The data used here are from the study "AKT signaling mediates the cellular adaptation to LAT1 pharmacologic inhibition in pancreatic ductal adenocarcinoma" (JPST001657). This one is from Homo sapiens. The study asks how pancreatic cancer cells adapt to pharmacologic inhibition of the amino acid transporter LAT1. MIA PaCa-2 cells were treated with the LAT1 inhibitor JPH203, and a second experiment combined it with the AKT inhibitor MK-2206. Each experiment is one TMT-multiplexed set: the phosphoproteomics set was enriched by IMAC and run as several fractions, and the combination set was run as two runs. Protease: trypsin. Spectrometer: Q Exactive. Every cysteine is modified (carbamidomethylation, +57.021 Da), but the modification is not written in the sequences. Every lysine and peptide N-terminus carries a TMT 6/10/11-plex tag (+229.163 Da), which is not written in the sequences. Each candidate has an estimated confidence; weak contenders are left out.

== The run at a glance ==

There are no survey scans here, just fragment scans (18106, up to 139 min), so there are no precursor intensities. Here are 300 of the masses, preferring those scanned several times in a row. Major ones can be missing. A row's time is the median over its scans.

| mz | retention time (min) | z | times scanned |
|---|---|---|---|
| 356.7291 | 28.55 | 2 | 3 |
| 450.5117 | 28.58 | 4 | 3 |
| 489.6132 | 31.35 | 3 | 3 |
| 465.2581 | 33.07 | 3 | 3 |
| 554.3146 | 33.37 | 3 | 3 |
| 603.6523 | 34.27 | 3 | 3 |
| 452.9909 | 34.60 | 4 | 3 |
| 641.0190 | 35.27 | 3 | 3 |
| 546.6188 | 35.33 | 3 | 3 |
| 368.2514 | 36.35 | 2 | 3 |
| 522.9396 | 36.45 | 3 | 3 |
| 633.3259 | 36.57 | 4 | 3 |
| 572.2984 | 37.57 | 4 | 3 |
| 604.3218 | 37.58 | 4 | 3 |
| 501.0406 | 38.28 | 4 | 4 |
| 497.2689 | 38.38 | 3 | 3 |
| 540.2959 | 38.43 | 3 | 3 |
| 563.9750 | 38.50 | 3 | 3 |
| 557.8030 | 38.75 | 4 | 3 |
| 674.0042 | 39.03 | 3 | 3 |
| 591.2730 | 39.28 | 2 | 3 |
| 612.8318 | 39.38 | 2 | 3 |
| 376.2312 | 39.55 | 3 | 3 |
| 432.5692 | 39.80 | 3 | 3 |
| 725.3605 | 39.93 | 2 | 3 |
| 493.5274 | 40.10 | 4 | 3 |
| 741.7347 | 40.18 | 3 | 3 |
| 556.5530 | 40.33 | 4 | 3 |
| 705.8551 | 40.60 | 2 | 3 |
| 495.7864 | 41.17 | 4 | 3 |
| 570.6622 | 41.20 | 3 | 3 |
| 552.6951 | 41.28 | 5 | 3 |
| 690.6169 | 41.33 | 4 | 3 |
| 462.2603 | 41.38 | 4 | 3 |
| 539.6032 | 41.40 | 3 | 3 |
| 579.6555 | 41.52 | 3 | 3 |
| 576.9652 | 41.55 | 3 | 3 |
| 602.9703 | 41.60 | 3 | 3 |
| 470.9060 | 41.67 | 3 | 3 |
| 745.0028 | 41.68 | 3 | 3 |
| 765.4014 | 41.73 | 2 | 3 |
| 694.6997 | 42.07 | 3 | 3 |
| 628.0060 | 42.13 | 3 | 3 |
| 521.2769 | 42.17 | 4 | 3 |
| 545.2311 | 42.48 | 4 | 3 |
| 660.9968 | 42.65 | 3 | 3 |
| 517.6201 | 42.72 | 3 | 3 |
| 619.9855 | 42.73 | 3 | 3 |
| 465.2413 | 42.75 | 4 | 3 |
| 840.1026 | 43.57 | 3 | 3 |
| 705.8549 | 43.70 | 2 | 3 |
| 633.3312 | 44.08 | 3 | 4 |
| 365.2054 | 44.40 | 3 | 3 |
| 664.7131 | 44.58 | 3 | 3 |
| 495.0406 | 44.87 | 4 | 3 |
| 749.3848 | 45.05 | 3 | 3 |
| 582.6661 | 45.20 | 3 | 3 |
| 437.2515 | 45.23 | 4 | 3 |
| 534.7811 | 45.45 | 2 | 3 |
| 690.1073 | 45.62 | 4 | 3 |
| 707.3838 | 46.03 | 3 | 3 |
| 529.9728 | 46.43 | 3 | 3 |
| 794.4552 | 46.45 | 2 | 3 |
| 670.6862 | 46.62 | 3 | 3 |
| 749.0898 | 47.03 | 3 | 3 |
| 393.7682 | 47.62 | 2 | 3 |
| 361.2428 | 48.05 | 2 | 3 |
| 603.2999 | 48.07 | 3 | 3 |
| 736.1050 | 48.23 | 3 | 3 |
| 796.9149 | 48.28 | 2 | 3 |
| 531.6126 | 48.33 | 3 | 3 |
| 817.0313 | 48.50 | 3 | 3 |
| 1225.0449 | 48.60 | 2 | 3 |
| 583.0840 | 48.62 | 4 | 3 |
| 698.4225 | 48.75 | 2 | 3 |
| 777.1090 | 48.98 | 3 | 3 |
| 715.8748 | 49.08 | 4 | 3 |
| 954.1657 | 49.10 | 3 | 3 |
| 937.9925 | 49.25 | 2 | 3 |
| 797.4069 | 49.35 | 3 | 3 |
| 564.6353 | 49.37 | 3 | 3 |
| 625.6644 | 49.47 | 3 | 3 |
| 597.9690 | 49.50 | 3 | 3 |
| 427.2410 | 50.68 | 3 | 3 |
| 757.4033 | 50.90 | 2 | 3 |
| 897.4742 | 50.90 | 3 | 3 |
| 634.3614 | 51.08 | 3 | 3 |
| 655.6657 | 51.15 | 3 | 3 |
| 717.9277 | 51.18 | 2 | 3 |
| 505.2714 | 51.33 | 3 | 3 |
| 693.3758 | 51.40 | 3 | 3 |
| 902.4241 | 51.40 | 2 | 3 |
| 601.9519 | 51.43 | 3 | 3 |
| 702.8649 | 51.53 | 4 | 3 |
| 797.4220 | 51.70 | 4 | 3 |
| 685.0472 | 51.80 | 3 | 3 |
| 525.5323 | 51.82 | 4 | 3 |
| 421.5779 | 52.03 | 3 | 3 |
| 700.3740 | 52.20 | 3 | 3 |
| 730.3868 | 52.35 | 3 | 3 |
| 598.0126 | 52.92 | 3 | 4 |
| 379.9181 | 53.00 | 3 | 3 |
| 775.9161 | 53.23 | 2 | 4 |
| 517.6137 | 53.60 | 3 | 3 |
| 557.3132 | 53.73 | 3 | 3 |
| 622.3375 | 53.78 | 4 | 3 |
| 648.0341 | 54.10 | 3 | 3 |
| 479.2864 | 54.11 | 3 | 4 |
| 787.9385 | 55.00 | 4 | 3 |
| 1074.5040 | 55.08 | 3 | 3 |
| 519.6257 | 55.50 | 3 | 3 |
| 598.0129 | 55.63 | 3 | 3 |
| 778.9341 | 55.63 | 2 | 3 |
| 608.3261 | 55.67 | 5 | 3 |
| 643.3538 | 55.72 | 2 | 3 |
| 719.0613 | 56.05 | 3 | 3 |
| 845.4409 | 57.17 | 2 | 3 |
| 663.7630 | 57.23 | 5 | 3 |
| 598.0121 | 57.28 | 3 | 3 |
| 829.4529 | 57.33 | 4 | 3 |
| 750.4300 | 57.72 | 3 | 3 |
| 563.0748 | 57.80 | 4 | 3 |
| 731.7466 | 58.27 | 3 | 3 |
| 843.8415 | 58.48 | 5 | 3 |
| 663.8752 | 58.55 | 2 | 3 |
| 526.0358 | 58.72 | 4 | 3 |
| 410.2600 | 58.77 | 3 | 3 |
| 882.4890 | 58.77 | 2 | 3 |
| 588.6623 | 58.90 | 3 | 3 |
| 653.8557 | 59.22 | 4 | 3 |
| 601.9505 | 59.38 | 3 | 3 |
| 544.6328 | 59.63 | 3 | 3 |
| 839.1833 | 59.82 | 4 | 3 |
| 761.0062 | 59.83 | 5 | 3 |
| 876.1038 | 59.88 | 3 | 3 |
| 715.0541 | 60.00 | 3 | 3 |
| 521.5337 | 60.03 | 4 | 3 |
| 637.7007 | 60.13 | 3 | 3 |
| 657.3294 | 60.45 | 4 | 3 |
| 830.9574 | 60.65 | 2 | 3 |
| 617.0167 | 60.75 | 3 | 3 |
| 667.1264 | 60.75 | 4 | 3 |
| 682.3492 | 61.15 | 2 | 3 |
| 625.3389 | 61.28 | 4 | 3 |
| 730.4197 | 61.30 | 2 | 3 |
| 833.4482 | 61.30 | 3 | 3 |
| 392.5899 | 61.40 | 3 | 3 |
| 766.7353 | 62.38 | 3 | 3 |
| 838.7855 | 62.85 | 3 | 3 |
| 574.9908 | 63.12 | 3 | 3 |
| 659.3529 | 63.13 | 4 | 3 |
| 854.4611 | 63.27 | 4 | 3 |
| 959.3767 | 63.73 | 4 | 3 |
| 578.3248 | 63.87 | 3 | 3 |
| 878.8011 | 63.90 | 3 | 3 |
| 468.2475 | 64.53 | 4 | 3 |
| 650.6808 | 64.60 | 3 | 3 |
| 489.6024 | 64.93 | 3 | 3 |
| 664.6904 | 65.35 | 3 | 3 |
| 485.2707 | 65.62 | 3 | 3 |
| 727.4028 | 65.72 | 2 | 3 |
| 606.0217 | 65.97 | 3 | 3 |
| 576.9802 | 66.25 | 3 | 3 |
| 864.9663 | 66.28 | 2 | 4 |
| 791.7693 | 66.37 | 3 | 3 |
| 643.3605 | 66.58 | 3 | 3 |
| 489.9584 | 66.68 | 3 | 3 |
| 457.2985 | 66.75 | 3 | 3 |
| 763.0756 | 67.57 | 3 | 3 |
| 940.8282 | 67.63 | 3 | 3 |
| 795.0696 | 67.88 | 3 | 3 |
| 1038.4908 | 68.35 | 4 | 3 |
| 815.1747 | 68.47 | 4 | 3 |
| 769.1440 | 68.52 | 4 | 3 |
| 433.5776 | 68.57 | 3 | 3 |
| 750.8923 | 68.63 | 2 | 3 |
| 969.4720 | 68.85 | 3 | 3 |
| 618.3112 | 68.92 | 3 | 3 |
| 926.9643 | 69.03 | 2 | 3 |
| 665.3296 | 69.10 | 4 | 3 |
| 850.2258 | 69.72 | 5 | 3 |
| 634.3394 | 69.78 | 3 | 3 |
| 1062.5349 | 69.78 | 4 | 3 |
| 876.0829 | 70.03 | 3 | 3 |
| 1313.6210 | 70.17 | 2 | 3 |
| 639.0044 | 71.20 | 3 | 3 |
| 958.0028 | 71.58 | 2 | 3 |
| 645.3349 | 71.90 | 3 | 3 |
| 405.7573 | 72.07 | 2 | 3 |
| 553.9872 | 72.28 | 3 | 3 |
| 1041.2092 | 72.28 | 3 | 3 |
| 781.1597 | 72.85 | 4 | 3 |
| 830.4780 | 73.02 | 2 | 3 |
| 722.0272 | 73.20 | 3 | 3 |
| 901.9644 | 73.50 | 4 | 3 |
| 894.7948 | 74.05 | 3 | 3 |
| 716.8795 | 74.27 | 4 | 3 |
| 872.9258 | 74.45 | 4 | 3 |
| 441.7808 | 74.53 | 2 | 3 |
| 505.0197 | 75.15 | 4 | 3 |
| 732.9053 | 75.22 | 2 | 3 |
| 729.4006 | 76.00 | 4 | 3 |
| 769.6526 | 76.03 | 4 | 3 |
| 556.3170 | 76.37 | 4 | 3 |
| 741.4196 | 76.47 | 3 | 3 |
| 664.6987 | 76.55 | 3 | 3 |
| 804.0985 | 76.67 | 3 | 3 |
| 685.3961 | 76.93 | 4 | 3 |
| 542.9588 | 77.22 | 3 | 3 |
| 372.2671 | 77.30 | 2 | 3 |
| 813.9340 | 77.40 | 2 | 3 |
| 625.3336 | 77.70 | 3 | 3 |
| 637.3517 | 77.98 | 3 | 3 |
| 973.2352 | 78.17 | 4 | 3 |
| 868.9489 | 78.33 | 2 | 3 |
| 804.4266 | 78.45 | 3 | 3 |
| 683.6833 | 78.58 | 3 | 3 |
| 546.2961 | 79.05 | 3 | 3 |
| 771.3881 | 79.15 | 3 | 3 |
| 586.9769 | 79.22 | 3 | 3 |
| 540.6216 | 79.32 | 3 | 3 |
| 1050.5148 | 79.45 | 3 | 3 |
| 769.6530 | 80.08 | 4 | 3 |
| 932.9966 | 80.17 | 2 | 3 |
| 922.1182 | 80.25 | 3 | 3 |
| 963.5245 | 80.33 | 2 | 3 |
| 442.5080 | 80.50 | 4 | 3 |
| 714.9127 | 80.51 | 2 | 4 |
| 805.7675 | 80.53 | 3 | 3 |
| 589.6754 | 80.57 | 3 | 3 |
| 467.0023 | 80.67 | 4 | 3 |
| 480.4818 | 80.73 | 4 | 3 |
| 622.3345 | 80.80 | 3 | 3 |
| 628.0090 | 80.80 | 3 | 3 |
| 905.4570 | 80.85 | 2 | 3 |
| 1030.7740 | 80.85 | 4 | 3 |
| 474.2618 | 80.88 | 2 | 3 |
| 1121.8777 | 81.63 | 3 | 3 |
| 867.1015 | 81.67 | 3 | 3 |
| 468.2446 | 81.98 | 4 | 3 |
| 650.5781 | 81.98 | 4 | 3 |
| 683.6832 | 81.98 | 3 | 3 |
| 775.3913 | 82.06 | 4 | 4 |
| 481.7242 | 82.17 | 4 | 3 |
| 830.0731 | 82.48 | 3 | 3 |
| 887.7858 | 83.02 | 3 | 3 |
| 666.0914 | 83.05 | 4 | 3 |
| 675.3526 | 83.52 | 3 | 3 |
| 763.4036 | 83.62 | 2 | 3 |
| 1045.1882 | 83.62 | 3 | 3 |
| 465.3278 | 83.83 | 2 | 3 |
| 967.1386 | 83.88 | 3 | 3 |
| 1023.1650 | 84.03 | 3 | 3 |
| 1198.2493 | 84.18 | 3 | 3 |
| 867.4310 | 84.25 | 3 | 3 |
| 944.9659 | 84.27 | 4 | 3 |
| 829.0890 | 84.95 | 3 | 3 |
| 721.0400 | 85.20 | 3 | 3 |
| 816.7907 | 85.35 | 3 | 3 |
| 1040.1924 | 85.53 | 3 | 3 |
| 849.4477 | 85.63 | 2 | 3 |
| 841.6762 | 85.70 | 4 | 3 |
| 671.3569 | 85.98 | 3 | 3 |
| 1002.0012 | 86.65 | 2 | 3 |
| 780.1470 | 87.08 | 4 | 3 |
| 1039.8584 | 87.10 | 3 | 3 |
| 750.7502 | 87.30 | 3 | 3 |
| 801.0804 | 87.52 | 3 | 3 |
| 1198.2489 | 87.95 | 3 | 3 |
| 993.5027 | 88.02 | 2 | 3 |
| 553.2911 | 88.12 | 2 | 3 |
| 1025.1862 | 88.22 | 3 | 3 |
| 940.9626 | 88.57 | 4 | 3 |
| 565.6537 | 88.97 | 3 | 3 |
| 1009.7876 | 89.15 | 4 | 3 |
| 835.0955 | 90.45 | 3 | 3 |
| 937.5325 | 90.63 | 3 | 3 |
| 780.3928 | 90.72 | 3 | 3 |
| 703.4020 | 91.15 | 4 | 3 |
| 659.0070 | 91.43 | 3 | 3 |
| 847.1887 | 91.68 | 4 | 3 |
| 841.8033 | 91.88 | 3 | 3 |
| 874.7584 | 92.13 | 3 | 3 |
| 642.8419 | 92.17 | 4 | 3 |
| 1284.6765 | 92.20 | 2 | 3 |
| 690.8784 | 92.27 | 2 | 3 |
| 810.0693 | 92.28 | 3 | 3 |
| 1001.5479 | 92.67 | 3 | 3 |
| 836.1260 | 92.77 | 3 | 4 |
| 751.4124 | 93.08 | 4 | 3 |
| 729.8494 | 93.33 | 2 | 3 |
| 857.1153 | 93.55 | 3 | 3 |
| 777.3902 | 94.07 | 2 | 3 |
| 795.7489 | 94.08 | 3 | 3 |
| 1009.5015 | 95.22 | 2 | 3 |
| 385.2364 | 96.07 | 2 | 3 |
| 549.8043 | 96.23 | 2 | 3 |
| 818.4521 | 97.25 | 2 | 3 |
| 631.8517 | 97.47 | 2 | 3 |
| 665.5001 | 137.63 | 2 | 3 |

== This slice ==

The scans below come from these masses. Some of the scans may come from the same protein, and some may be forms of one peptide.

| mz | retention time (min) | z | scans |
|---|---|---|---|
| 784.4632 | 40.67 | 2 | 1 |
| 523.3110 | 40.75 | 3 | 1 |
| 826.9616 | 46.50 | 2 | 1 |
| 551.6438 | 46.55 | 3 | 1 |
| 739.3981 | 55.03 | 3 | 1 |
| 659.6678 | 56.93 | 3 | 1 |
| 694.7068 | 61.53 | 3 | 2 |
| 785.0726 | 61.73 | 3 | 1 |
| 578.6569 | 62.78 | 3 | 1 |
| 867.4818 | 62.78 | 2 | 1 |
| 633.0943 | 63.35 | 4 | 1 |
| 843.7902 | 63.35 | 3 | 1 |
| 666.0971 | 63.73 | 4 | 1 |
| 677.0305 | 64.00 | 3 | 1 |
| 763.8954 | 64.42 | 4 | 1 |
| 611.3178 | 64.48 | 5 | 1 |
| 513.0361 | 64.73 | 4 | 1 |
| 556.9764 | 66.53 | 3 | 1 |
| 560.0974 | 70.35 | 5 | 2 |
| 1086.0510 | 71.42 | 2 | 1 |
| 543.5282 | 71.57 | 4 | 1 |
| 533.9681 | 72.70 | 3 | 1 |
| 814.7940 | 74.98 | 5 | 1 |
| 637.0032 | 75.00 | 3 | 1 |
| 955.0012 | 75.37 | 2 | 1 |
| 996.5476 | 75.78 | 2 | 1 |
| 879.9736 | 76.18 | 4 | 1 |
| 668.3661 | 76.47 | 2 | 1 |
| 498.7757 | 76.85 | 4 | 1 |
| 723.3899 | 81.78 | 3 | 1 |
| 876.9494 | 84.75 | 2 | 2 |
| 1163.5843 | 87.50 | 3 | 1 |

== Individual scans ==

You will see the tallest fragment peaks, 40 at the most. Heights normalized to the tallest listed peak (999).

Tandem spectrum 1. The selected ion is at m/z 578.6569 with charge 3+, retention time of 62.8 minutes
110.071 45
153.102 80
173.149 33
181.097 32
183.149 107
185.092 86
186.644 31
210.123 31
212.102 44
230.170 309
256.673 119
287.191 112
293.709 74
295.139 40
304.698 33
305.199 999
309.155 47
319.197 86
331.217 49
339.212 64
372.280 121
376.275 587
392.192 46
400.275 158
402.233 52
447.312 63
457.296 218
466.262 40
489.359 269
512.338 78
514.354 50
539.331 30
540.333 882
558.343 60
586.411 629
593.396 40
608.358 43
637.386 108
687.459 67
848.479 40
Identified fragments: 540.333 is b4-H3PO4, 586.411 is y3, 376.275 is y1, 230.170 is intact tag, 489.359 is y2, 457.296 is b3, 400.275 is b2, 372.280 is a2, 287.191 is b1, 637.386 is b5-H3PO4, 293.709 is y3^2, 687.459 is y4, 309.155 is int. PPN, 212.102 is int. PN, 848.479 is b7-H3PO4
Potential peptides:
1) GIGT[+79.9663]PPNTTPIK	95%
Source protein: Histone-lysine N-methyltransferase NSD2 (NSD2, O96028)

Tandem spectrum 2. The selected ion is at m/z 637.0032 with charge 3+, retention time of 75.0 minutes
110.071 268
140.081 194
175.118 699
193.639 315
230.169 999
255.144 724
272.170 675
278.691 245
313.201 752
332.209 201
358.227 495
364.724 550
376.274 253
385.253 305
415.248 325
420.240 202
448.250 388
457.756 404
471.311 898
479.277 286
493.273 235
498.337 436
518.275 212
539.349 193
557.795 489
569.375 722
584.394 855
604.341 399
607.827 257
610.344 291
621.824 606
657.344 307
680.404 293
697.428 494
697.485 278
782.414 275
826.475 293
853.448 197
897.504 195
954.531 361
Identified fragments: 230.169 is intact tag, 313.201 is b4-H3PO4^2, 255.144 is y2-NH3, 569.375 is y5, 175.118 is y1, 272.170 is y2, 621.824 is b10-H3PO4^2, 697.428 is y6, 557.795 is b9-H3PO4^2, 498.337 is y4, 457.756 is b7-H3PO4^2, 604.341 is parent-H3PO4^3, 954.531 is y9, 193.639 is b1^2, 657.344 is b11-H3PO4^2, 385.253 is y3, 680.404 is y6-NH3, 826.475 is y7, 278.691 is b3^2, 493.273 is b8-H3PO4^2, 897.504 is y8, 539.349 is b3-NH3
Potential peptides:
1) RIGS[+79.9663]MTGAEQALLPR	90%
2) RIGSMT[+79.9663]GAEQALLPR	5%
Positional isomers that this scan does not fully resolve.
Source protein: Anion exchange protein 2 (SLC4A2, P04920)

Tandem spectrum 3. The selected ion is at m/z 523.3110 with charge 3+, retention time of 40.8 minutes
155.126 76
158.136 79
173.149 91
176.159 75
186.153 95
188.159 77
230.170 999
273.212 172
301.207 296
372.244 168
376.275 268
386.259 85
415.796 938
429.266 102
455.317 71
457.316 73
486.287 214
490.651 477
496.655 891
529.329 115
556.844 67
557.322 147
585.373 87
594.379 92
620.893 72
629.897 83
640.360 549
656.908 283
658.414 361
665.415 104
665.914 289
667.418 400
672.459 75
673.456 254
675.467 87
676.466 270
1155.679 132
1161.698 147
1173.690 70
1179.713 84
Identified fragments: 230.170 is intact tag, 415.796 is y3^2, 640.360 is b6-H3PO4, 490.651 is parent-H3PO4^3, 301.207 is b1, 376.275 is y1, 486.287 is b4, 273.212 is a1, 372.244 is b2, 557.322 is b5, 529.329 is a5, 429.266 is b3, 585.373 is y8-H3PO4^2, 457.316 is y4-H3PO4^2
Potential peptides:
1) AAGGAT[+79.9663]PKK	99%
Source protein: Histone H1.2 (H1-2, P16403)

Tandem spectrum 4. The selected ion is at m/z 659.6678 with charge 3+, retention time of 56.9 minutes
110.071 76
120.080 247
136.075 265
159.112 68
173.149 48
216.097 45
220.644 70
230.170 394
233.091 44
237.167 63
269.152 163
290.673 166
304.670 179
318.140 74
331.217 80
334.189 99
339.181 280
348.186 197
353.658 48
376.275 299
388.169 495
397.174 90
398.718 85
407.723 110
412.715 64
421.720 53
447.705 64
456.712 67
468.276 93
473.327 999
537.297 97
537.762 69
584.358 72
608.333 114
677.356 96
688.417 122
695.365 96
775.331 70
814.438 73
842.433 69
Identified fragments: 473.327 is y2, 388.169 is b5-H2O^2, 230.170 is intact tag, 376.275 is y1, 136.075 is imm. Y, 120.080 is imm. F, 348.186 is b5-H3PO4^2, 304.670 is b4-H3PO4^2, 269.152 is b3-H3PO4^2, 688.417 is y4, 608.333 is b4-H3PO4, 537.297 is b3-H3PO4, 695.365 is b5-H3PO4, 468.276 is b2, 397.174 is b5^2, 331.217 is b1, 110.071 is imm. H, 318.140 is b3^2, 584.358 is y3-NH3, 775.331 is b5-H2O, 842.433 is b6-H3PO4, 237.167 is y2^2, 421.720 is b6-H3PO4^2, 353.658 is b4^2, 216.097 is int. SQ
Potential peptides:
1) THS[+79.9663]ASFYSVSQPK	99%
Source protein: Treslin (TICRR, Q7Z2Z1)

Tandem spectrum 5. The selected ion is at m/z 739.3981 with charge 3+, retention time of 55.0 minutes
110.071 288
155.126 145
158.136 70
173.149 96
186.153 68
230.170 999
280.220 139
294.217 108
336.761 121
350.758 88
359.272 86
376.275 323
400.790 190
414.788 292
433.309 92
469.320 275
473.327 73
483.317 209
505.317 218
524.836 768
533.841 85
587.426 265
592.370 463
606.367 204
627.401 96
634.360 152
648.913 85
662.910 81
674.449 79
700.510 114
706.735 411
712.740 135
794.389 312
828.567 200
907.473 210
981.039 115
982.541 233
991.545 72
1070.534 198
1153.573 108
Identified fragments: 230.170 is intact tag, 524.836 is b5-H3PO4^2, 706.735 is parent-H3PO4^3, 376.275 is y1, 794.389 is y4, 414.788 is b3^2, 110.071 is imm. H, 587.426 is b1, 505.317 is y2, 907.473 is y5, 483.317 is b4^2, 606.367 is b6-H3PO4^2, 828.567 is b3, 1070.534 is y6, 634.360 is y3, 700.510 is b2, 294.217 is b1^2, 1153.573 is y7-H3PO4, 350.758 is b2^2, 662.910 is b7-H3PO4^2
Potential peptides:
1) KLQHT[+79.9663]YLCEEK	99%
Source protein: Mis18-binding protein 1 (MIS18BP1, Q6P0N0)

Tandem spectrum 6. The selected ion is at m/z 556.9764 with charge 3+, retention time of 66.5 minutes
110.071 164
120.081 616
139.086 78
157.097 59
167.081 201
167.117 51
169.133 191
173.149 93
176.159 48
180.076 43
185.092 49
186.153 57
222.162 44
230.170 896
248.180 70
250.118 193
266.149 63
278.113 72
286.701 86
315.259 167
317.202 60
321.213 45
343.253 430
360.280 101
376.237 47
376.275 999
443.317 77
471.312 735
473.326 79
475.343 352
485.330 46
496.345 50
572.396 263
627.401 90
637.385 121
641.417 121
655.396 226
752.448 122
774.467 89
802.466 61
Identified fragments: 376.275 is y1, 230.170 is intact tag, 471.312 is b2, 120.081 is imm. F, 343.253 is b1, 475.343 is y2, 572.396 is y3, 655.396 is b4, 167.081 is int. PS-H2O, 315.259 is a1, 637.385 is b4-H2O, 641.417 is y4-H3PO4, 627.401 is a4, 774.467 is a5, 286.701 is y3^2, 443.317 is a2, 802.466 is b5, 157.097 is int. PS-CO, 185.092 is int. PS, 321.213 is y4-H3PO4^2
Potential peptides:
1) IQPSFQS[+79.9663]PVK	99%
Source protein: PX domain-containing protein 1 (PXDC1, Q5TGL8)

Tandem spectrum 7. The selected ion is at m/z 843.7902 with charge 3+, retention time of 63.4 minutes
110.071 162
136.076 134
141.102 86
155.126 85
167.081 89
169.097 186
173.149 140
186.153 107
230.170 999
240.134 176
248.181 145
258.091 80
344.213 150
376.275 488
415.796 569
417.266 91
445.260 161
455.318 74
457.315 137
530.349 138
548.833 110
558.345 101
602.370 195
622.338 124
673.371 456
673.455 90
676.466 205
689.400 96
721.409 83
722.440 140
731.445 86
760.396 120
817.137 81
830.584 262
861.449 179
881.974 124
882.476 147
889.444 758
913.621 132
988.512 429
Identified fragments: 230.170 is intact tag, 889.444 is b6, 415.796 is y3^2, 376.275 is y1, 673.371 is b4, 988.512 is b7, 830.584 is y3, 169.097 is int. PA, 861.449 is a6, 240.134 is int. PAA, 445.260 is b2, 344.213 is b1, 722.440 is y9-H3PO4^2, 530.349 is a3, 457.315 is y4-H3PO4^2, 136.076 is imm. Y, 913.621 is y4-H3PO4, 760.396 is b5, 558.345 is b3, 417.266 is a2, 141.102 is int. PA-CO, 455.318 is int. PK
Potential peptides:
1) NTLDSEVPAAYQT[+79.9663]PKK	99%
Source protein: Treslin (TICRR, Q7Z2Z1)

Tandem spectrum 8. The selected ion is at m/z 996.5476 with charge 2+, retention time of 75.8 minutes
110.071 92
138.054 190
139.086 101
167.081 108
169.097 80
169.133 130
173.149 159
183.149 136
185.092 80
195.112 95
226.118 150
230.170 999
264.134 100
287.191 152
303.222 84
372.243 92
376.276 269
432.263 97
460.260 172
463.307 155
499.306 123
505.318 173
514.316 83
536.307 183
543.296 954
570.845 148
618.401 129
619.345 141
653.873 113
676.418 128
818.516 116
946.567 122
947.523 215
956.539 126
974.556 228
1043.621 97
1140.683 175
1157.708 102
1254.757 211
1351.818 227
Identified fragments: 230.170 is intact tag, 543.296 is b3-H3PO4, 376.276 is y1, 1351.818 is y11, 1254.757 is y10, 1140.683 is y9-NH3, 460.260 is b2, 463.307 is y2, 570.845 is y9-NH3^2, 676.418 is y4, 1157.708 is y9, 432.263 is a2, 1043.621 is y8-NH3, 195.112 is int. PP, 303.222 is a1
Potential peptides:
1) TET[+79.9663]PPPLASLNVSK	99%
Source protein: Protein LSM12 (LSM12, Q3MHD2)

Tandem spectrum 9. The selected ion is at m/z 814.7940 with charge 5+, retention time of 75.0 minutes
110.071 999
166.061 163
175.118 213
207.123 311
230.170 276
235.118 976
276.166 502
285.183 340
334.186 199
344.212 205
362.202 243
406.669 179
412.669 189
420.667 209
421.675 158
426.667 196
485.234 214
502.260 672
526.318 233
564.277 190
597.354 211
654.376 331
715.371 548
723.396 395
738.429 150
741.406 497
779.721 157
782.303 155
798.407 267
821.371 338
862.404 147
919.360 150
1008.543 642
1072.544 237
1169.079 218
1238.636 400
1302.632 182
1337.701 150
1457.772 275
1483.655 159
Identified fragments: 110.071 is imm. H, 235.118 is int. PH, 502.260 is y4, 1008.543 is y10-CH4SO, 715.371 is y7, 276.166 is y2, 741.406 is b6-H3PO4, 1238.636 is y12-CH4SO, 821.371 is b6-H2O, 654.376 is b5-H3PO4, 207.123 is int. PH-CO, 230.170 is intact tag, 798.407 is y8-CH4SO, 1072.544 is y10, 526.318 is b3-H3PO4, 1169.079 is b22-H3PO4^2, 485.234 is y4-NH3, 175.118 is y1, 597.354 is b4-H3PO4, 344.212 is b1, 334.186 is int. PHV, 564.277 is int. PHVTE, 1302.632 is y12, 1337.701 is y13-CH4SO, 862.404 is y8
Potential peptides:
1) NIS[+79.9663]AGSLGSLLGHHHGQGAESDPHVTEPLM[+15.9949]GGVPETR	90%
Source protein: Anion exchange protein 2 (SLC4A2, P04920)

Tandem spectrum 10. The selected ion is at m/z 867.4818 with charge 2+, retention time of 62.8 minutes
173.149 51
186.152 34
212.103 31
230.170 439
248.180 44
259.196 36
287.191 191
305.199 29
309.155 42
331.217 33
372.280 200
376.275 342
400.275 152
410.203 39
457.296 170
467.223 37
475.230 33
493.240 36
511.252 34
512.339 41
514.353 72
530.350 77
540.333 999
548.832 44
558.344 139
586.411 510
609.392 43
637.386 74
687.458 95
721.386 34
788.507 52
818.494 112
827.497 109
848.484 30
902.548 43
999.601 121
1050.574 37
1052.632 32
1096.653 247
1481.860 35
Same neutral mass as scan 1, in a different charge state and at about the same time. The peaks in common include scan 1's b1, b2, b3, y1, y3 and y4.
Identified fragments: 540.333 is b4-H3PO4, 586.411 is y3, 230.170 is intact tag, 376.275 is y1, 1096.653 is y8, 372.280 is a2, 287.191 is b1, 457.296 is b3, 400.275 is b2, 999.601 is y7, 818.494 is parent-H3PO4^2, 687.458 is y4, 637.386 is b5-H3PO4, 788.507 is y5, 548.832 is y8^2, 902.548 is y6, 309.155 is int. PPN, 410.203 is int. PPNT, 1050.574 is b9-H3PO4, 259.196 is a1, 511.252 is int. PPNTT, 212.103 is int. PN, 848.484 is b7-H3PO4
Potential peptides:
1) GIGT[+79.9663]PPNTTPIK	99%
Source protein: Histone-lysine N-methyltransferase NSD2 (NSD2, O96028)

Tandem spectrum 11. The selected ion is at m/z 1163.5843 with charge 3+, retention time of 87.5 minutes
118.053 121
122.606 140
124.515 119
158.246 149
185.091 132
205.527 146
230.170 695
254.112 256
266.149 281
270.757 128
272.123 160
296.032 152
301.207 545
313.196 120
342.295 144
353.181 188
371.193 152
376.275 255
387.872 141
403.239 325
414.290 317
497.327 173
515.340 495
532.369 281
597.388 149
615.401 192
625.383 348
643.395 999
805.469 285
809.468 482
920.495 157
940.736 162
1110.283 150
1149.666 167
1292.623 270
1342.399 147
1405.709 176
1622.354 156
Identified fragments: 643.395 is b4, 230.170 is intact tag, 301.207 is b1, 515.340 is b3, 809.468 is b6-H3PO4, 625.383 is b4-H2O, 403.239 is y5^2, 414.290 is b2, 805.469 is y5, 532.369 is y2, 1292.623 is y9, 254.112 is int. PSS-H2O, 376.275 is y1, 615.401 is a4, 353.181 is int. LQE-H2O, 1405.709 is y10, 497.327 is b3-H2O, 272.123 is int. PSS, 920.495 is y6, 371.193 is int. LQE, 185.091 is int. PS
Potential peptides:
1) ALTQPS[+79.9663]PVSTPSSVQFFLQEDDSADRK	70%
2) ALTQPSPVST[+79.9663]PSSVQFFLQEDDSADRK	10%
Positional isomers that this scan does not fully resolve.
Source protein: Anion exchange protein 2 (SLC4A2, P04920), if the peptide is right

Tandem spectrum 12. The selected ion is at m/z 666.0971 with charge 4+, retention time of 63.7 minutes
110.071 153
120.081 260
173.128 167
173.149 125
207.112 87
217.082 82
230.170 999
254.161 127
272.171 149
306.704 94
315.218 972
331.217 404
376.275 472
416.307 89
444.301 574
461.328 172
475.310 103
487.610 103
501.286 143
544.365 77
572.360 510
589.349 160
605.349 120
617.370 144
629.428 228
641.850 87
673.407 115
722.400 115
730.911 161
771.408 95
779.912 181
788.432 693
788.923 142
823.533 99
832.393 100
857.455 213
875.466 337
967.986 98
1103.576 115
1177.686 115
Identified fragments: 230.170 is intact tag, 315.218 is y3^2, 788.432 is b5, 444.301 is b2, 572.360 is b3, 376.275 is y1, 331.217 is b1, 875.466 is b6, 120.081 is imm. F, 629.428 is y3, 857.455 is b6-H2O, 730.911 is y10-H3PO4^2, 254.161 is int. PR, 1103.576 is b8, 673.407 is b4, 967.986 is b15-H3PO4^2, 771.408 is b5-NH3, 306.704 is y3-NH3^2, 416.307 is a2, 217.082 is int. TD, 544.365 is a3
Potential peptides:
1) TLQTDSIDSFETQRT[+79.9663]PRK	95%
Source protein: Retinoblastoma-associated protein (RB1, P06400)

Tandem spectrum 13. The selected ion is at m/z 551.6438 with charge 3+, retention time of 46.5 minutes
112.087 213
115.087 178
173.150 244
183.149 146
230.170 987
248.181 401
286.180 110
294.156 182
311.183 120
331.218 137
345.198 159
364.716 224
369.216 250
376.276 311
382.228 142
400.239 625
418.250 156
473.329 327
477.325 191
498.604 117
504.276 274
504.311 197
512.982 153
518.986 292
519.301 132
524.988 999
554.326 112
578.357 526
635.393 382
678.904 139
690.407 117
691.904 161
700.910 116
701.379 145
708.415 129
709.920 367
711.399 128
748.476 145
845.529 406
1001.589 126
Identified fragments: 230.170 is intact tag, 400.239 is b2-H3PO4, 578.357 is y9^2, 845.529 is y6, 635.393 is y4, 376.276 is y1, 518.986 is parent-H3PO4^3, 112.087 is imm. R-NH3, 477.325 is y2, 748.476 is y5, 331.218 is b1, 311.183 is int. PGR
Potential peptides:
1) TS[+79.9663]PGRPLGTTK	99%
Source protein: UPF0461 protein C5orf24 (C5orf24, Q7Z6I8)

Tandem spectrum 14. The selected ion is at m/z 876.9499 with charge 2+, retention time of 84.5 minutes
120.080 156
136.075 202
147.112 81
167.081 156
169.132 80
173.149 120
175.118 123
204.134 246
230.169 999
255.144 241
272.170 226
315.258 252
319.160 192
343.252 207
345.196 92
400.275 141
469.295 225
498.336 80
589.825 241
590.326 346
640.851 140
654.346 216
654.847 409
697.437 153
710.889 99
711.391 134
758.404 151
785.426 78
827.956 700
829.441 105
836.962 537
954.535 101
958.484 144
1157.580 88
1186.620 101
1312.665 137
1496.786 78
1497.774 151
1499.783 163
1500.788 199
Relative to scan 2, this peptide measures about 156.10 Da lighter. The peaks in common include that scan's y1, y2, y4, y6 and y9.
Identified fragments: 230.169 is intact tag, 827.956 is parent-H3PO4^2, 315.258 is a1, 255.144 is y2-NH3, 272.170 is y2, 469.295 is b3-H3PO4, 343.252 is b1, 697.437 is y6, 758.404 is b6-H3PO4, 958.484 is b8-H3PO4, 400.275 is b2, 1312.665 is y13-H3PO4, 175.118 is y1, 829.441 is b7-H3PO4, 1186.620 is y11, 954.535 is y9, 1157.580 is b10-H3PO4, 498.336 is y4
Potential peptides:
1) IGS[+79.9663]MTGAEQALLPR	99%
Source protein: Anion exchange protein 2 (SLC4A2, P04920)

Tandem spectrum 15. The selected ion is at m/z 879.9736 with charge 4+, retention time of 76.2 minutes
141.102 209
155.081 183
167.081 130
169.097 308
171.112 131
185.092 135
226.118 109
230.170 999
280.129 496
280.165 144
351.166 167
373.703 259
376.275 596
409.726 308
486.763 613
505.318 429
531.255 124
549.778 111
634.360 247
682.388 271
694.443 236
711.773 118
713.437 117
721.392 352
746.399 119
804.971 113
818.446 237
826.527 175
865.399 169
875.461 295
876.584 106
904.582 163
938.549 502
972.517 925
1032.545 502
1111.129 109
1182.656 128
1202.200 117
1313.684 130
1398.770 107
Identified fragments: 230.170 is intact tag, 376.275 is y1, 875.461 is parent-NH3^4, 373.703 is b5^2, 746.399 is b5, 549.778 is b8^2
Potential peptides:
1) RTGSDHTNPTS[+79.9663]PLLVKPSDLLEENK selected as M+1	30%
2) RTGSDHTNPTSPLLVKPS[+79.9663]DLLEENK selected as M+1	10%
3) RTGSDHTNPT[+79.9663]SPLLVKPSDLLEENK selected as M+1	5%
Positional isomers that this scan does not fully resolve.
Source protein: RalBP1-associated Eps domain-containing protein 1 (REPS1, Q96D71), if the peptide is right

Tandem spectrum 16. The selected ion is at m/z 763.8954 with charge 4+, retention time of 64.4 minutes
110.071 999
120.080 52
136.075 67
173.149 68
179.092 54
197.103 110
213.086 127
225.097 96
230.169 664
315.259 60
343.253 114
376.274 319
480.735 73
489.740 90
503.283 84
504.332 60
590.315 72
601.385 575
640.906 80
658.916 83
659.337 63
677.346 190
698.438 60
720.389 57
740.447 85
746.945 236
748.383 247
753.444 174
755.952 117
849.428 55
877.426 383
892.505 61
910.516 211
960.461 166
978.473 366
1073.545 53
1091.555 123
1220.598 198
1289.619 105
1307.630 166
Identified fragments: 110.071 is imm. H, 230.169 is intact tag, 601.385 is y3, 877.426 is b6, 978.473 is b7, 376.274 is y1, 748.383 is b5, 1220.598 is b9, 677.346 is b4, 1307.630 is b10, 960.461 is b7-H2O, 213.086 is int. PD, 1091.555 is b8, 755.952 is y10-H3PO4^2, 343.253 is b1, 197.103 is int. SH-CO, 1289.619 is b10-H2O, 225.097 is int. SH, 740.447 is int. PDIGK, 503.283 is b2, 590.315 is b3, 659.337 is b4-H2O, 315.259 is a1, 504.332 is y2, 720.389 is a5, 849.428 is a6, 1073.545 is b8-H2O
Potential peptides:
1) LCSSAETLESHPDIGKST[+79.9663]PQK	70%
2) LCSSAETLESHPDIGKS[+79.9663]TPQK	25%
Positional isomers that this scan does not fully resolve.
Source protein: Histone-lysine N-methyltransferase NSD2 (NSD2, O96028)

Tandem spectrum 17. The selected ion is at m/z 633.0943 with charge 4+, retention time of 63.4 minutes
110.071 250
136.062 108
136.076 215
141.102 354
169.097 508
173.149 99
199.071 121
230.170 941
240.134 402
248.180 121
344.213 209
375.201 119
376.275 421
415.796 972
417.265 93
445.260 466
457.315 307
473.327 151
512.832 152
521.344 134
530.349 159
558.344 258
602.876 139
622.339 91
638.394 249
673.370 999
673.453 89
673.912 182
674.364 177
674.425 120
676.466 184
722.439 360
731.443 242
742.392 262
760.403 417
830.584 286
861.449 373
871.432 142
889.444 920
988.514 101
Same neutral mass as scan 7, in a different charge state and at about the same time. Recurring here: that scan's b3, b4, b5, b6, b7, y1, y3 and y3^2.
Identified fragments: 673.370 is b4, 415.796 is y3^2, 230.170 is intact tag, 889.444 is b6, 169.097 is int. PA, 445.260 is b2, 376.275 is y1, 760.403 is b5, 240.134 is int. PAA, 861.449 is a6, 722.439 is y9-H3PO4^2, 141.102 is int. PA-CO, 457.315 is y4-H3PO4^2, 830.584 is y3, 742.392 is b5-H2O, 558.344 is b3, 638.394 is y7-H3PO4^2, 136.076 is imm. Y, 344.213 is b1, 673.912 is y8-H3PO4^2, 530.349 is a3, 871.432 is b6-H2O, 602.876 is y6-H3PO4^2, 521.344 is y5-H3PO4^2, 988.514 is b7, 417.265 is a2
Potential peptides:
1) NTLDSEVPAAYQT[+79.9663]PKK	99%
Source protein: Treslin (TICRR, Q7Z2Z1)

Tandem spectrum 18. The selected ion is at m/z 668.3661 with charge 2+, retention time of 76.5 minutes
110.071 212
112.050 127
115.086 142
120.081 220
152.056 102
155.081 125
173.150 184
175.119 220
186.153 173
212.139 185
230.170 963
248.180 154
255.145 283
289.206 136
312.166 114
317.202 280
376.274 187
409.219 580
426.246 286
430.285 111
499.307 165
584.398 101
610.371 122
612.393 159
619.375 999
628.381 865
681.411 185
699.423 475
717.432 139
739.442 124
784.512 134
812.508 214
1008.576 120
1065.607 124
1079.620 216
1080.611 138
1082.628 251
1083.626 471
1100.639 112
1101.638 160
Identified fragments: 619.375 is parent-H3PO4^2, 230.170 is intact tag, 409.219 is y4-NH3, 699.423 is b5-H3PO4, 426.246 is y4, 255.145 is y2-NH3, 317.202 is b1, 175.119 is y1, 812.508 is b6-H3PO4, 499.307 is b3-H3PO4, 612.393 is b4-H3PO4, 289.206 is a1, 155.081 is int. PG, 739.442 is y7, 312.166 is y3-NH3, 430.285 is b2
Potential peptides:
1) SLS[+79.9663]LSLPGPR	98%
Source protein: 3',5'-cyclic-AMP phosphodiesterase 4A (PDE4A, P27815)

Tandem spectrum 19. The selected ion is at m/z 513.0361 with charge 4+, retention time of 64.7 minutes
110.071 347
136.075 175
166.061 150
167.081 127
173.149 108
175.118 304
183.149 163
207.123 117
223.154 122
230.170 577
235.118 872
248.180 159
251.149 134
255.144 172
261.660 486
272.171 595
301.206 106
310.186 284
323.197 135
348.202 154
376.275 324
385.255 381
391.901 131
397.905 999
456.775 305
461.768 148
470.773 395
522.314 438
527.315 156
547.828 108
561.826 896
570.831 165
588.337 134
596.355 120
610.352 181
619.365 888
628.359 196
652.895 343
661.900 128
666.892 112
Identified fragments: 561.826 is b9-H3PO4^2, 619.365 is y5, 235.118 is int. PH, 272.171 is y2, 230.170 is intact tag, 261.660 is y4^2, 522.314 is y4, 470.773 is b7^2, 385.255 is y3, 110.071 is imm. H, 175.118 is y1, 310.186 is y5^2, 628.359 is b4-NH3, 610.352 is b10-H3PO4^2, 255.144 is y2-NH3, 527.315 is b8^2, 348.202 is int. IPH, 461.768 is b7-H2O^2, 323.197 is b4^2, 251.149 is int. HI, 223.154 is int. HI-CO, 207.123 is int. PH-CO, 666.892 is b11-H3PO4^2, 301.206 is b1
Potential peptides:
1) ASTRPPTLS[+79.9663]PIPHIPR	95%
Source protein: Retinoblastoma-associated protein (RB1, P06400)

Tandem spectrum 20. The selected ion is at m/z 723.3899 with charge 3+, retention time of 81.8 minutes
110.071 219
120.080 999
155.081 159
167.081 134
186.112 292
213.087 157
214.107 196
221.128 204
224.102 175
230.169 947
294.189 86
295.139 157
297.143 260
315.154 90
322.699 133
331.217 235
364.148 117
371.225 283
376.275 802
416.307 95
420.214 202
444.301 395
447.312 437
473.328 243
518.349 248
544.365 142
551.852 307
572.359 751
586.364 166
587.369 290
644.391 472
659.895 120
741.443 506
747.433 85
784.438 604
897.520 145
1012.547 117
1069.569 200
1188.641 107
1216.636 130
Identified fragments: 120.080 is imm. F, 230.169 is intact tag, 376.275 is y1, 572.359 is b3, 784.438 is b5, 741.443 is y6-H3PO4, 644.391 is y5-H3PO4, 447.312 is y2, 444.301 is b2, 587.369 is y4-H3PO4, 371.225 is y6-H3PO4^2, 518.349 is y3, 331.217 is b1, 420.214 is y6^2, 1069.569 is b8, 155.081 is int. PG, 213.087 is int. PD, 897.520 is b6, 544.365 is a3, 322.699 is y5-H3PO4^2, 1216.636 is b9, 1012.547 is b7, 1188.641 is a9, 416.307 is a2, 294.189 is y4-H3PO4^2
Potential peptides:
1) TIQPDLN[+0.9840]GFIPGS[+79.9663]AAK	90%
Source protein: RalBP1-associated Eps domain-containing protein 1 (REPS1, Q96D71)

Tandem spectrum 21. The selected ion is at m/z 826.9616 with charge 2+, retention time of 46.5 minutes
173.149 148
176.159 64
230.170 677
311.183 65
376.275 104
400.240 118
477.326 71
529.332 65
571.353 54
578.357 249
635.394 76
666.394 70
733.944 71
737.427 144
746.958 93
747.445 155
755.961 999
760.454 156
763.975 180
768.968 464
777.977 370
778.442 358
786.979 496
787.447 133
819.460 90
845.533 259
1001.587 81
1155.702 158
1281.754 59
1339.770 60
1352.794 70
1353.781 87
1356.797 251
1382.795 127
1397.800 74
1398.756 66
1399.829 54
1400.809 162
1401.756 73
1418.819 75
Same neutral mass as scan 13, in a different charge state and at about the same time. Shared peaks include scan 13's y1, y2, y4, y6 and y9^2.
Identified fragments: 230.170 is intact tag, 777.977 is parent-H3PO4^2, 845.533 is y6, 578.357 is y9^2, 1155.702 is y9, 400.240 is b2-H3PO4, 376.275 is y1, 635.394 is y4, 477.326 is y2
Potential peptides:
1) TS[+79.9663]PGRPLGTTK	85%
2) T[+79.9663]SPGRPLGTTK	10%
Positional isomers that this scan does not fully resolve.
Source protein: UPF0461 protein C5orf24 (C5orf24, Q7Z6I8)

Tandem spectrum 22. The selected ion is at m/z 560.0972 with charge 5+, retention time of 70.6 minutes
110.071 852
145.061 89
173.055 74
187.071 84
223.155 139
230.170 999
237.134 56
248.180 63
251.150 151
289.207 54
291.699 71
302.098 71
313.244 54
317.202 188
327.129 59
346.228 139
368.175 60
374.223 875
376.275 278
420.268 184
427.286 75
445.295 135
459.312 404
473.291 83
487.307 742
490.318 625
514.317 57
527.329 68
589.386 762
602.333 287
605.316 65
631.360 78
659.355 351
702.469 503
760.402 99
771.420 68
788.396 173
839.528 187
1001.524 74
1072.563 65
Identified fragments: none
Potential peptides: no confident match

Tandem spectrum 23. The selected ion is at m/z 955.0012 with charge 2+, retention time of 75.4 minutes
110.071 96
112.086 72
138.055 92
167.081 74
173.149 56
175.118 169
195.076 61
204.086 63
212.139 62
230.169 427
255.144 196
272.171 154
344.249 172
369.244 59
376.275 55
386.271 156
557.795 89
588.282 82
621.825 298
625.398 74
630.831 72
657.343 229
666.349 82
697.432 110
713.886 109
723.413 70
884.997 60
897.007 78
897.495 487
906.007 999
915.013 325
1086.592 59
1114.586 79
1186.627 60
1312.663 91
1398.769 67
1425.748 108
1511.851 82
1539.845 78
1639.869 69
Same neutral mass as scan 2, in a different charge state and at about the same time. The peaks in common include scan 2's y1, y2 and y6.
Identified fragments: 906.007 is parent-H3PO4^2, 230.169 is intact tag, 621.825 is b10-H3PO4^2, 657.343 is b11-H3PO4^2, 255.144 is y2-NH3, 175.118 is y1, 386.271 is b1, 272.171 is y2, 697.432 is y6, 713.886 is b12-H3PO4^2, 1425.748 is y14-H3PO4, 1312.663 is y13-H3PO4, 557.795 is b9-H3PO4^2, 1114.586 is b9-H3PO4, 1539.845 is b13-H3PO4, 625.398 is b4-H3PO4, 112.086 is imm. R-NH3, 1186.627 is y11
Potential peptides:
1) RIGS[+79.9663]MTGAEQALLPR	95%
Source protein: Anion exchange protein 2 (SLC4A2, P04920)

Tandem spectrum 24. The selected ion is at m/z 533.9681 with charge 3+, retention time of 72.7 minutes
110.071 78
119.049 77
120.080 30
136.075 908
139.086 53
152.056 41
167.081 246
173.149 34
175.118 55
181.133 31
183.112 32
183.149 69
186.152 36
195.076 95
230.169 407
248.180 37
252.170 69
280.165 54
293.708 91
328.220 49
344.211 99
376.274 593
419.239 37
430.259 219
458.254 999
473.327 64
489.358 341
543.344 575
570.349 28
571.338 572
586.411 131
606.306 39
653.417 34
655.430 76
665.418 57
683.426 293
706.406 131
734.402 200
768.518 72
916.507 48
Identified fragments: 458.254 is b3, 136.075 is imm. Y, 376.274 is y1, 543.344 is a4, 571.338 is b4, 230.169 is intact tag, 489.358 is y2, 430.259 is a3, 734.402 is b5, 586.411 is y3, 706.406 is a5, 344.211 is b2, 293.708 is y3^2, 655.430 is y4-H3PO4, 768.518 is y5-H3PO4, 328.220 is y4-H3PO4^2, 916.507 is b7-H3PO4
Potential peptides:
1) GGNIYIS[+79.9663]PLK	99%
Source protein: Retinoblastoma-associated protein (RB1, P06400)

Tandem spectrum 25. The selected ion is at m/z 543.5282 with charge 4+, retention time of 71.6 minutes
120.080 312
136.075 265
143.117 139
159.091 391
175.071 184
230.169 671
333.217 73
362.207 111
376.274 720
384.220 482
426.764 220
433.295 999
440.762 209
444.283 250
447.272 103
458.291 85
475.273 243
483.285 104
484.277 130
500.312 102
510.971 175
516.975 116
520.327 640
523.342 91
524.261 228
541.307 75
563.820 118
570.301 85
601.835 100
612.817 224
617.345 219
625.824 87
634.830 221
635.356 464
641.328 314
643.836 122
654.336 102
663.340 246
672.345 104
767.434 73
Identified fragments: 433.295 is y2, 376.274 is y1, 230.169 is intact tag, 520.327 is y3, 384.220 is b5-H3PO4^2, 635.356 is y4, 159.091 is imm. W, 663.340 is b10-H3PO4^2, 524.261 is b7-H2O^2, 634.830 is b9-H3PO4^2, 617.345 is y4-H2O, 440.762 is b6-H3PO4^2, 484.277 is b7-H3PO4^2, 483.285 is b2-NH3, 500.312 is b2, 767.434 is b5-H3PO4
Potential peptides:
1) NRPTS[+79.9663]ISWDGLDSGK	65%
2) NRPT[+79.9663]SISWDGLDSGK	30%
Positional isomers that this scan does not fully resolve.
Source protein: Phosphatidylethanolamine-binding protein 1 (PEBP1, P30086)

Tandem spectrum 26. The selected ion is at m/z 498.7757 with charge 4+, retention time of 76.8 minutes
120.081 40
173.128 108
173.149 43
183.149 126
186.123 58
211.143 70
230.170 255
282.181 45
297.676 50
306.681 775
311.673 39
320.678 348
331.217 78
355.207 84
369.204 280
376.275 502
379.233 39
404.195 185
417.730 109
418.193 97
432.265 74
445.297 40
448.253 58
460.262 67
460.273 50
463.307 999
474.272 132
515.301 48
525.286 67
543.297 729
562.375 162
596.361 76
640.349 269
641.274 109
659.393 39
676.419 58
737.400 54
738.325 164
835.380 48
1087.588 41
Same neutral mass as scan 8, at another charge. Recurring here: that scan's b2, y1, y2 and y4.
Identified fragments: 463.307 is y2, 543.297 is b3-H3PO4, 376.275 is y1, 640.349 is b4-H3PO4, 230.170 is intact tag, 738.325 is b4, 562.375 is y3, 183.149 is int. PL-CO, 641.274 is b3, 331.217 is b1, 432.265 is a2, 211.143 is int. PL, 460.262 is b2, 676.419 is y4, 737.400 is b5-H3PO4, 835.380 is b5, 282.181 is int. PLA, 445.297 is y2-H2O, 659.393 is y4-NH3, 379.233 is int. PPLA
Potential peptides:
1) TET[+79.9663]PPPLASLNVSK	99%
Source protein: Protein LSM12 (LSM12, Q3MHD2)

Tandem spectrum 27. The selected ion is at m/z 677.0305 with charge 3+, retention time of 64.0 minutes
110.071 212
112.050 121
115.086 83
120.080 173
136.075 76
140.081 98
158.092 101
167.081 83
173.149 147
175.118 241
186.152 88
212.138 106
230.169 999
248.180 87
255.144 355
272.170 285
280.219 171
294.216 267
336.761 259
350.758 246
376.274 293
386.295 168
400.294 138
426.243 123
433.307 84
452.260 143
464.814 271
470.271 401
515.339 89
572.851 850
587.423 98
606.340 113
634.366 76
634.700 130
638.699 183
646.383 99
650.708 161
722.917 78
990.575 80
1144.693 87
Identified fragments: 230.169 is intact tag, 572.851 is b6^2, 470.271 is y4, 255.144 is y2-NH3, 272.170 is y2, 464.814 is b4^2, 294.216 is b1^2, 350.758 is b2^2, 175.118 is y1, 120.080 is imm. F, 452.260 is y4-H2O, 400.294 is b3^2, 158.092 is y1-NH3, 646.383 is b7^2, 587.423 is b1, 515.339 is b5^2, 1144.693 is b6
Potential peptides:
1) KLVETDFST[+79.9663]PTPR	70%
2) KLVETDFS[+79.9663]TPTPR	20%
Positional isomers that this scan does not fully resolve.
Source protein: Mis18-binding protein 1 (MIS18BP1, Q6P0N0)

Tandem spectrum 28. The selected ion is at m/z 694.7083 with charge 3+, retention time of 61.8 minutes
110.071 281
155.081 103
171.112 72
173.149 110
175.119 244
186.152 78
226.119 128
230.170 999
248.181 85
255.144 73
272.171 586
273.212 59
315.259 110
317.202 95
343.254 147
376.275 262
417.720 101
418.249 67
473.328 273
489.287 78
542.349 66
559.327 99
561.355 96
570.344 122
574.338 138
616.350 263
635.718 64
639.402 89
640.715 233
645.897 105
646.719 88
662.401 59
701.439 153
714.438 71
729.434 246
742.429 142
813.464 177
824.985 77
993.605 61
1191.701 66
Identified fragments: 230.170 is intact tag, 272.171 is y2, 616.350 is b4, 729.434 is b5, 175.119 is y1, 701.439 is a5, 343.254 is b1, 315.259 is a1, 559.327 is b3, 255.144 is y2-NH3
Potential peptides:
1) ISEGLPTPTKM[+15.9949]T[+79.9663]PR	65%
2) ISEGLPT[+79.9663]PTKM[+15.9949]TPR	15%
3) ISEGLPTPT[+79.9663]KM[+15.9949]TPR	5%
Positional isomers that this scan does not fully resolve.
Source protein: Retinoblastoma-associated protein (RB1, P06400)

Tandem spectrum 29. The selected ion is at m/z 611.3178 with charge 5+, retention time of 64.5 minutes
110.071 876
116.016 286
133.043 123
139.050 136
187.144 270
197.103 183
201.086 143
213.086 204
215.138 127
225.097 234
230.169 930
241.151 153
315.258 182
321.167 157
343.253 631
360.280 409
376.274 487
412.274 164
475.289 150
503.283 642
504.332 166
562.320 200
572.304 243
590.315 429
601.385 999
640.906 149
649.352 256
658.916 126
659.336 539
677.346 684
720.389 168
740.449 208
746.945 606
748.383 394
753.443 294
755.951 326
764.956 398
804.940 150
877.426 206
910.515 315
Identified fragments: 601.385 is y3, 230.169 is intact tag, 110.071 is imm. H, 677.346 is b4, 503.283 is b2, 343.253 is b1, 659.336 is b4-H2O, 376.274 is y1, 590.315 is b3, 764.956 is y10^2, 748.383 is b5, 755.951 is y10-H2O^2, 649.352 is a4, 572.304 is b3-H2O, 225.097 is int. SH, 740.449 is int. PDIGK, 877.426 is b6, 213.086 is int. PD, 562.320 is a3, 197.103 is int. SH-CO, 315.258 is a1, 720.389 is a5, 504.332 is y2, 475.289 is a2, 201.086 is int. AE, 658.916 is y8^2, 133.043 is imm. C(cam)
Potential peptides:
1) LCSSAET[+79.9663]LESHPDIGKSTPQK	45%
2) LCSSAETLESHPDIGKST[+79.9663]PQK	25%
3) LCSSAETLES[+79.9663]HPDIGKSTPQK	20%
4) LCSSAETLESHPDIGKS[+79.9663]TPQK	5%
Positional isomers that this scan does not fully resolve.
Source protein: Histone-lysine N-methyltransferase NSD2 (NSD2, O96028)

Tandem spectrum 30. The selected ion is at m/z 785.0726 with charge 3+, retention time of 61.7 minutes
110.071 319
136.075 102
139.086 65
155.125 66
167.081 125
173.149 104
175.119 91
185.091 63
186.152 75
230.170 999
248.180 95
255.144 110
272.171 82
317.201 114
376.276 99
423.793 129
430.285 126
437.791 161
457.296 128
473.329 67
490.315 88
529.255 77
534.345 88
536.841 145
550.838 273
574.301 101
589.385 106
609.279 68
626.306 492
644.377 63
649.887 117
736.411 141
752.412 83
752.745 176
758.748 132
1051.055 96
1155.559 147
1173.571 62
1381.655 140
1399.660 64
Identified fragments: 230.170 is intact tag, 626.306 is y5, 550.838 is b6^2, 752.745 is parent-H3PO4^3 iso1, 437.791 is b4^2, 1155.559 is y10-H3PO4, 1381.655 is y12-H3PO4, 430.285 is b2, 649.887 is b8^2, 317.201 is b1, 255.144 is y2-NH3, 136.075 is imm. Y, 175.119 is y1, 752.412 is parent-H3PO4^3, 272.171 is y2, 529.255 is y4, 609.279 is y5-NH3
Potential peptides:
1) SLSKPEPTYVS[+79.9663]PPCPR	98%
Source protein: Treslin (TICRR, Q7Z2Z1)

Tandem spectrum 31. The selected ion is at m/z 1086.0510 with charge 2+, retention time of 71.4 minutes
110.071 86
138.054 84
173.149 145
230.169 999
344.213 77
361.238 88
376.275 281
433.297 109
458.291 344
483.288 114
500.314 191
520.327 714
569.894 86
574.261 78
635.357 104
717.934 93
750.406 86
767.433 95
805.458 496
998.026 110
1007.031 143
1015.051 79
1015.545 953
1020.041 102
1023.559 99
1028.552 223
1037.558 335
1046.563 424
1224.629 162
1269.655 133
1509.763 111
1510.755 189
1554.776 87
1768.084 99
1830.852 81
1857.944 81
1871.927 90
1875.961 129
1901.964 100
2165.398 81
Identified fragments: 230.169 is intact tag, 520.327 is y3, 805.458 is y6, 376.275 is y1, 500.314 is b2, 483.288 is b2-NH3, 433.297 is y2, 635.357 is y4, 767.433 is b5-H3PO4, 344.213 is b1
Potential peptides:
1) NRPTS[+79.9663]ISWDGLDSGK	45%
2) NRPT[+79.9663]SISWDGLDSGK	30%
3) NRPTSIS[+79.9663]WDGLDSGK	20%
Positional isomers that this scan does not fully resolve.
Source protein: Phosphatidylethanolamine-binding protein 1 (PEBP1, P30086)

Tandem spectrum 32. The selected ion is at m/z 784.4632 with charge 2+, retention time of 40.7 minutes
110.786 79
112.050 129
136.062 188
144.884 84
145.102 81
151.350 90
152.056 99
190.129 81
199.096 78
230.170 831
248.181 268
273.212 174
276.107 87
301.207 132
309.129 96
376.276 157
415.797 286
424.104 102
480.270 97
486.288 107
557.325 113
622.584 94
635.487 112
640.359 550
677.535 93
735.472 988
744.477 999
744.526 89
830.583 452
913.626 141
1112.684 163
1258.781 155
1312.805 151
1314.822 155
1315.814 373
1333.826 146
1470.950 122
The same neutral mass as scan 3, at another charge and at about the same time. Shared peaks include that scan's b1, b4, b5 and y1.
Identified fragments: 735.472 is parent-H3PO4^2, 230.170 is intact tag, 640.359 is b6-H3PO4, 830.583 is y3, 273.212 is a1, 376.276 is y1, 913.626 is y4-H3PO4, 301.207 is b1, 557.325 is b5, 486.288 is b4
Potential peptides:
1) AAGGAT[+79.9663]PKK	99%
Source protein: Histone H1.2 (H1-2, P16403)

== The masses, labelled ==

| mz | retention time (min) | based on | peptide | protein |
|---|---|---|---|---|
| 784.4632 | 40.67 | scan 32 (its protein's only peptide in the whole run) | AAGGAT[+79.9663]PKK | H1-2 (rests on one peptide) |
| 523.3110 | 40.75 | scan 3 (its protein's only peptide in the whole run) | AAGGAT[+79.9663]PKK | H1-2 (rests on one peptide) |
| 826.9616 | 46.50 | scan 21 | TS[+79.9663]PGRPLGTTK (site uncertain) | C5orf24 |
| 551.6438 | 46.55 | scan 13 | TS[+79.9663]PGRPLGTTK | C5orf24 |
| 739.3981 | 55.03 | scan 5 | KLQHT[+79.9663]YLCEEK | MIS18BP1 |
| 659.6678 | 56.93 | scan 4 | THS[+79.9663]ASFYSVSQPK | TICRR |
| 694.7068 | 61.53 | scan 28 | ISEGLPTPTKM[+15.9949]T[+79.9663]PR (site uncertain) | RB1 |
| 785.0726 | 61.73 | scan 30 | SLSKPEPTYVS[+79.9663]PPCPR | TICRR |
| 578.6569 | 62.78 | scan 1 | GIGT[+79.9663]PPNTTPIK | NSD2 |
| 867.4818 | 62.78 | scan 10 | GIGT[+79.9663]PPNTTPIK | NSD2 |
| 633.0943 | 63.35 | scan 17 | NTLDSEVPAAYQT[+79.9663]PKK | TICRR |
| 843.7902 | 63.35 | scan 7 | NTLDSEVPAAYQT[+79.9663]PKK | TICRR |
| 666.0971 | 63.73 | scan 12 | TLQTDSIDSFETQRT[+79.9663]PRK | RB1 |
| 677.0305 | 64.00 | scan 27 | KLVETDFST[+79.9663]PTPR (site uncertain) | MIS18BP1 |
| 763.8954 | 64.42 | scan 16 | LCSSAETLESHPDIGKST[+79.9663]PQK (site uncertain) | NSD2 |
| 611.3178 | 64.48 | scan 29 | LCSSAET[+79.9663]LESHPDIGKSTPQK (site uncertain) | NSD2 |
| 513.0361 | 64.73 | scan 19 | ASTRPPTLS[+79.9663]PIPHIPR | RB1 |
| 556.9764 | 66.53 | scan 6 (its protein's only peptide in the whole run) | IQPSFQS[+79.9663]PVK | PXDC1 (rests on one peptide) |
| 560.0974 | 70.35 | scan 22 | no label | - |
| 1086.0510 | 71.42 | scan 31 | NRPTS[+79.9663]ISWDGLDSGK (site uncertain) | PEBP1 |
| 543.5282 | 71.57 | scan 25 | NRPTS[+79.9663]ISWDGLDSGK (site uncertain) | PEBP1 |
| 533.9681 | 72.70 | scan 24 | GGNIYIS[+79.9663]PLK | RB1 |
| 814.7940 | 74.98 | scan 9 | NIS[+79.9663]AGSLGSLLGHHHGQGAESDPHVTEPLM[+15.9949]GGVPETR | SLC4A2 |
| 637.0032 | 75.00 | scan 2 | RIGS[+79.9663]MTGAEQALLPR (site uncertain) | SLC4A2 |
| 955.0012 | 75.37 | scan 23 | RIGS[+79.9663]MTGAEQALLPR | SLC4A2 |
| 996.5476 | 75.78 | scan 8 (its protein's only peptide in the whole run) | TET[+79.9663]PPPLASLNVSK | LSM12 (rests on one peptide) |
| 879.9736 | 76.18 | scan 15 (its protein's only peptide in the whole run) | RTGSDHTNPTS[+79.9663]PLLVKPSDLLEENK selected as M+1 (only a guess) | REPS1, if the peptide is right (rests on one peptide) |
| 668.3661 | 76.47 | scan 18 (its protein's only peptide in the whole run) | SLS[+79.9663]LSLPGPR | PDE4A (rests on one peptide) |
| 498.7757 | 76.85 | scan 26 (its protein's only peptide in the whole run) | TET[+79.9663]PPPLASLNVSK | LSM12 (rests on one peptide) |
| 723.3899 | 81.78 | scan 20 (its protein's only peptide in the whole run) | TIQPDLN[+0.9840]GFIPGS[+79.9663]AAK | REPS1 (rests on one peptide) |
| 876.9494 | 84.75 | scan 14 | IGS[+79.9663]MTGAEQALLPR | SLC4A2 |
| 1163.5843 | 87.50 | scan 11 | ALTQPS[+79.9663]PVSTPSSVQFFLQEDDSADRK (uncertain) | SLC4A2, if the peptide is right |

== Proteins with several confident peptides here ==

- Scans 1, 10, 16 and 29: 2 peptides of Histone-lysine N-methyltransferase NSD2 (NSD2, O96028). These scans cover residues 107-118 and 405-425 of its 1365 residues.
- Scans 2, 9, 14 and 23: 3 peptides of Anion exchange protein 2 (SLC4A2, P04920). These scans cover residues 240-254 and 441-477 of its 1241 residues. Scan 11 may belong here too.
- Scans 4, 7, 17 and 30: 3 peptides of Treslin (TICRR, Q7Z2Z1). These scans cover residues 1024-1036, 1093-1108 and 1613-1628 of its 1910 residues.
- Scans 5 and 27: 2 peptides of Mis18-binding protein 1 (MIS18BP1, Q6P0N0). These scans cover residues 157-167 and 1079-1091 of its 1132 residues.
- Scans 12, 19, 24 and 28: 4 peptides of Retinoblastoma-associated protein (RB1, P06400). These scans cover residues 342-359, 772-787, 801-810 and 815-828 of its 928 residues.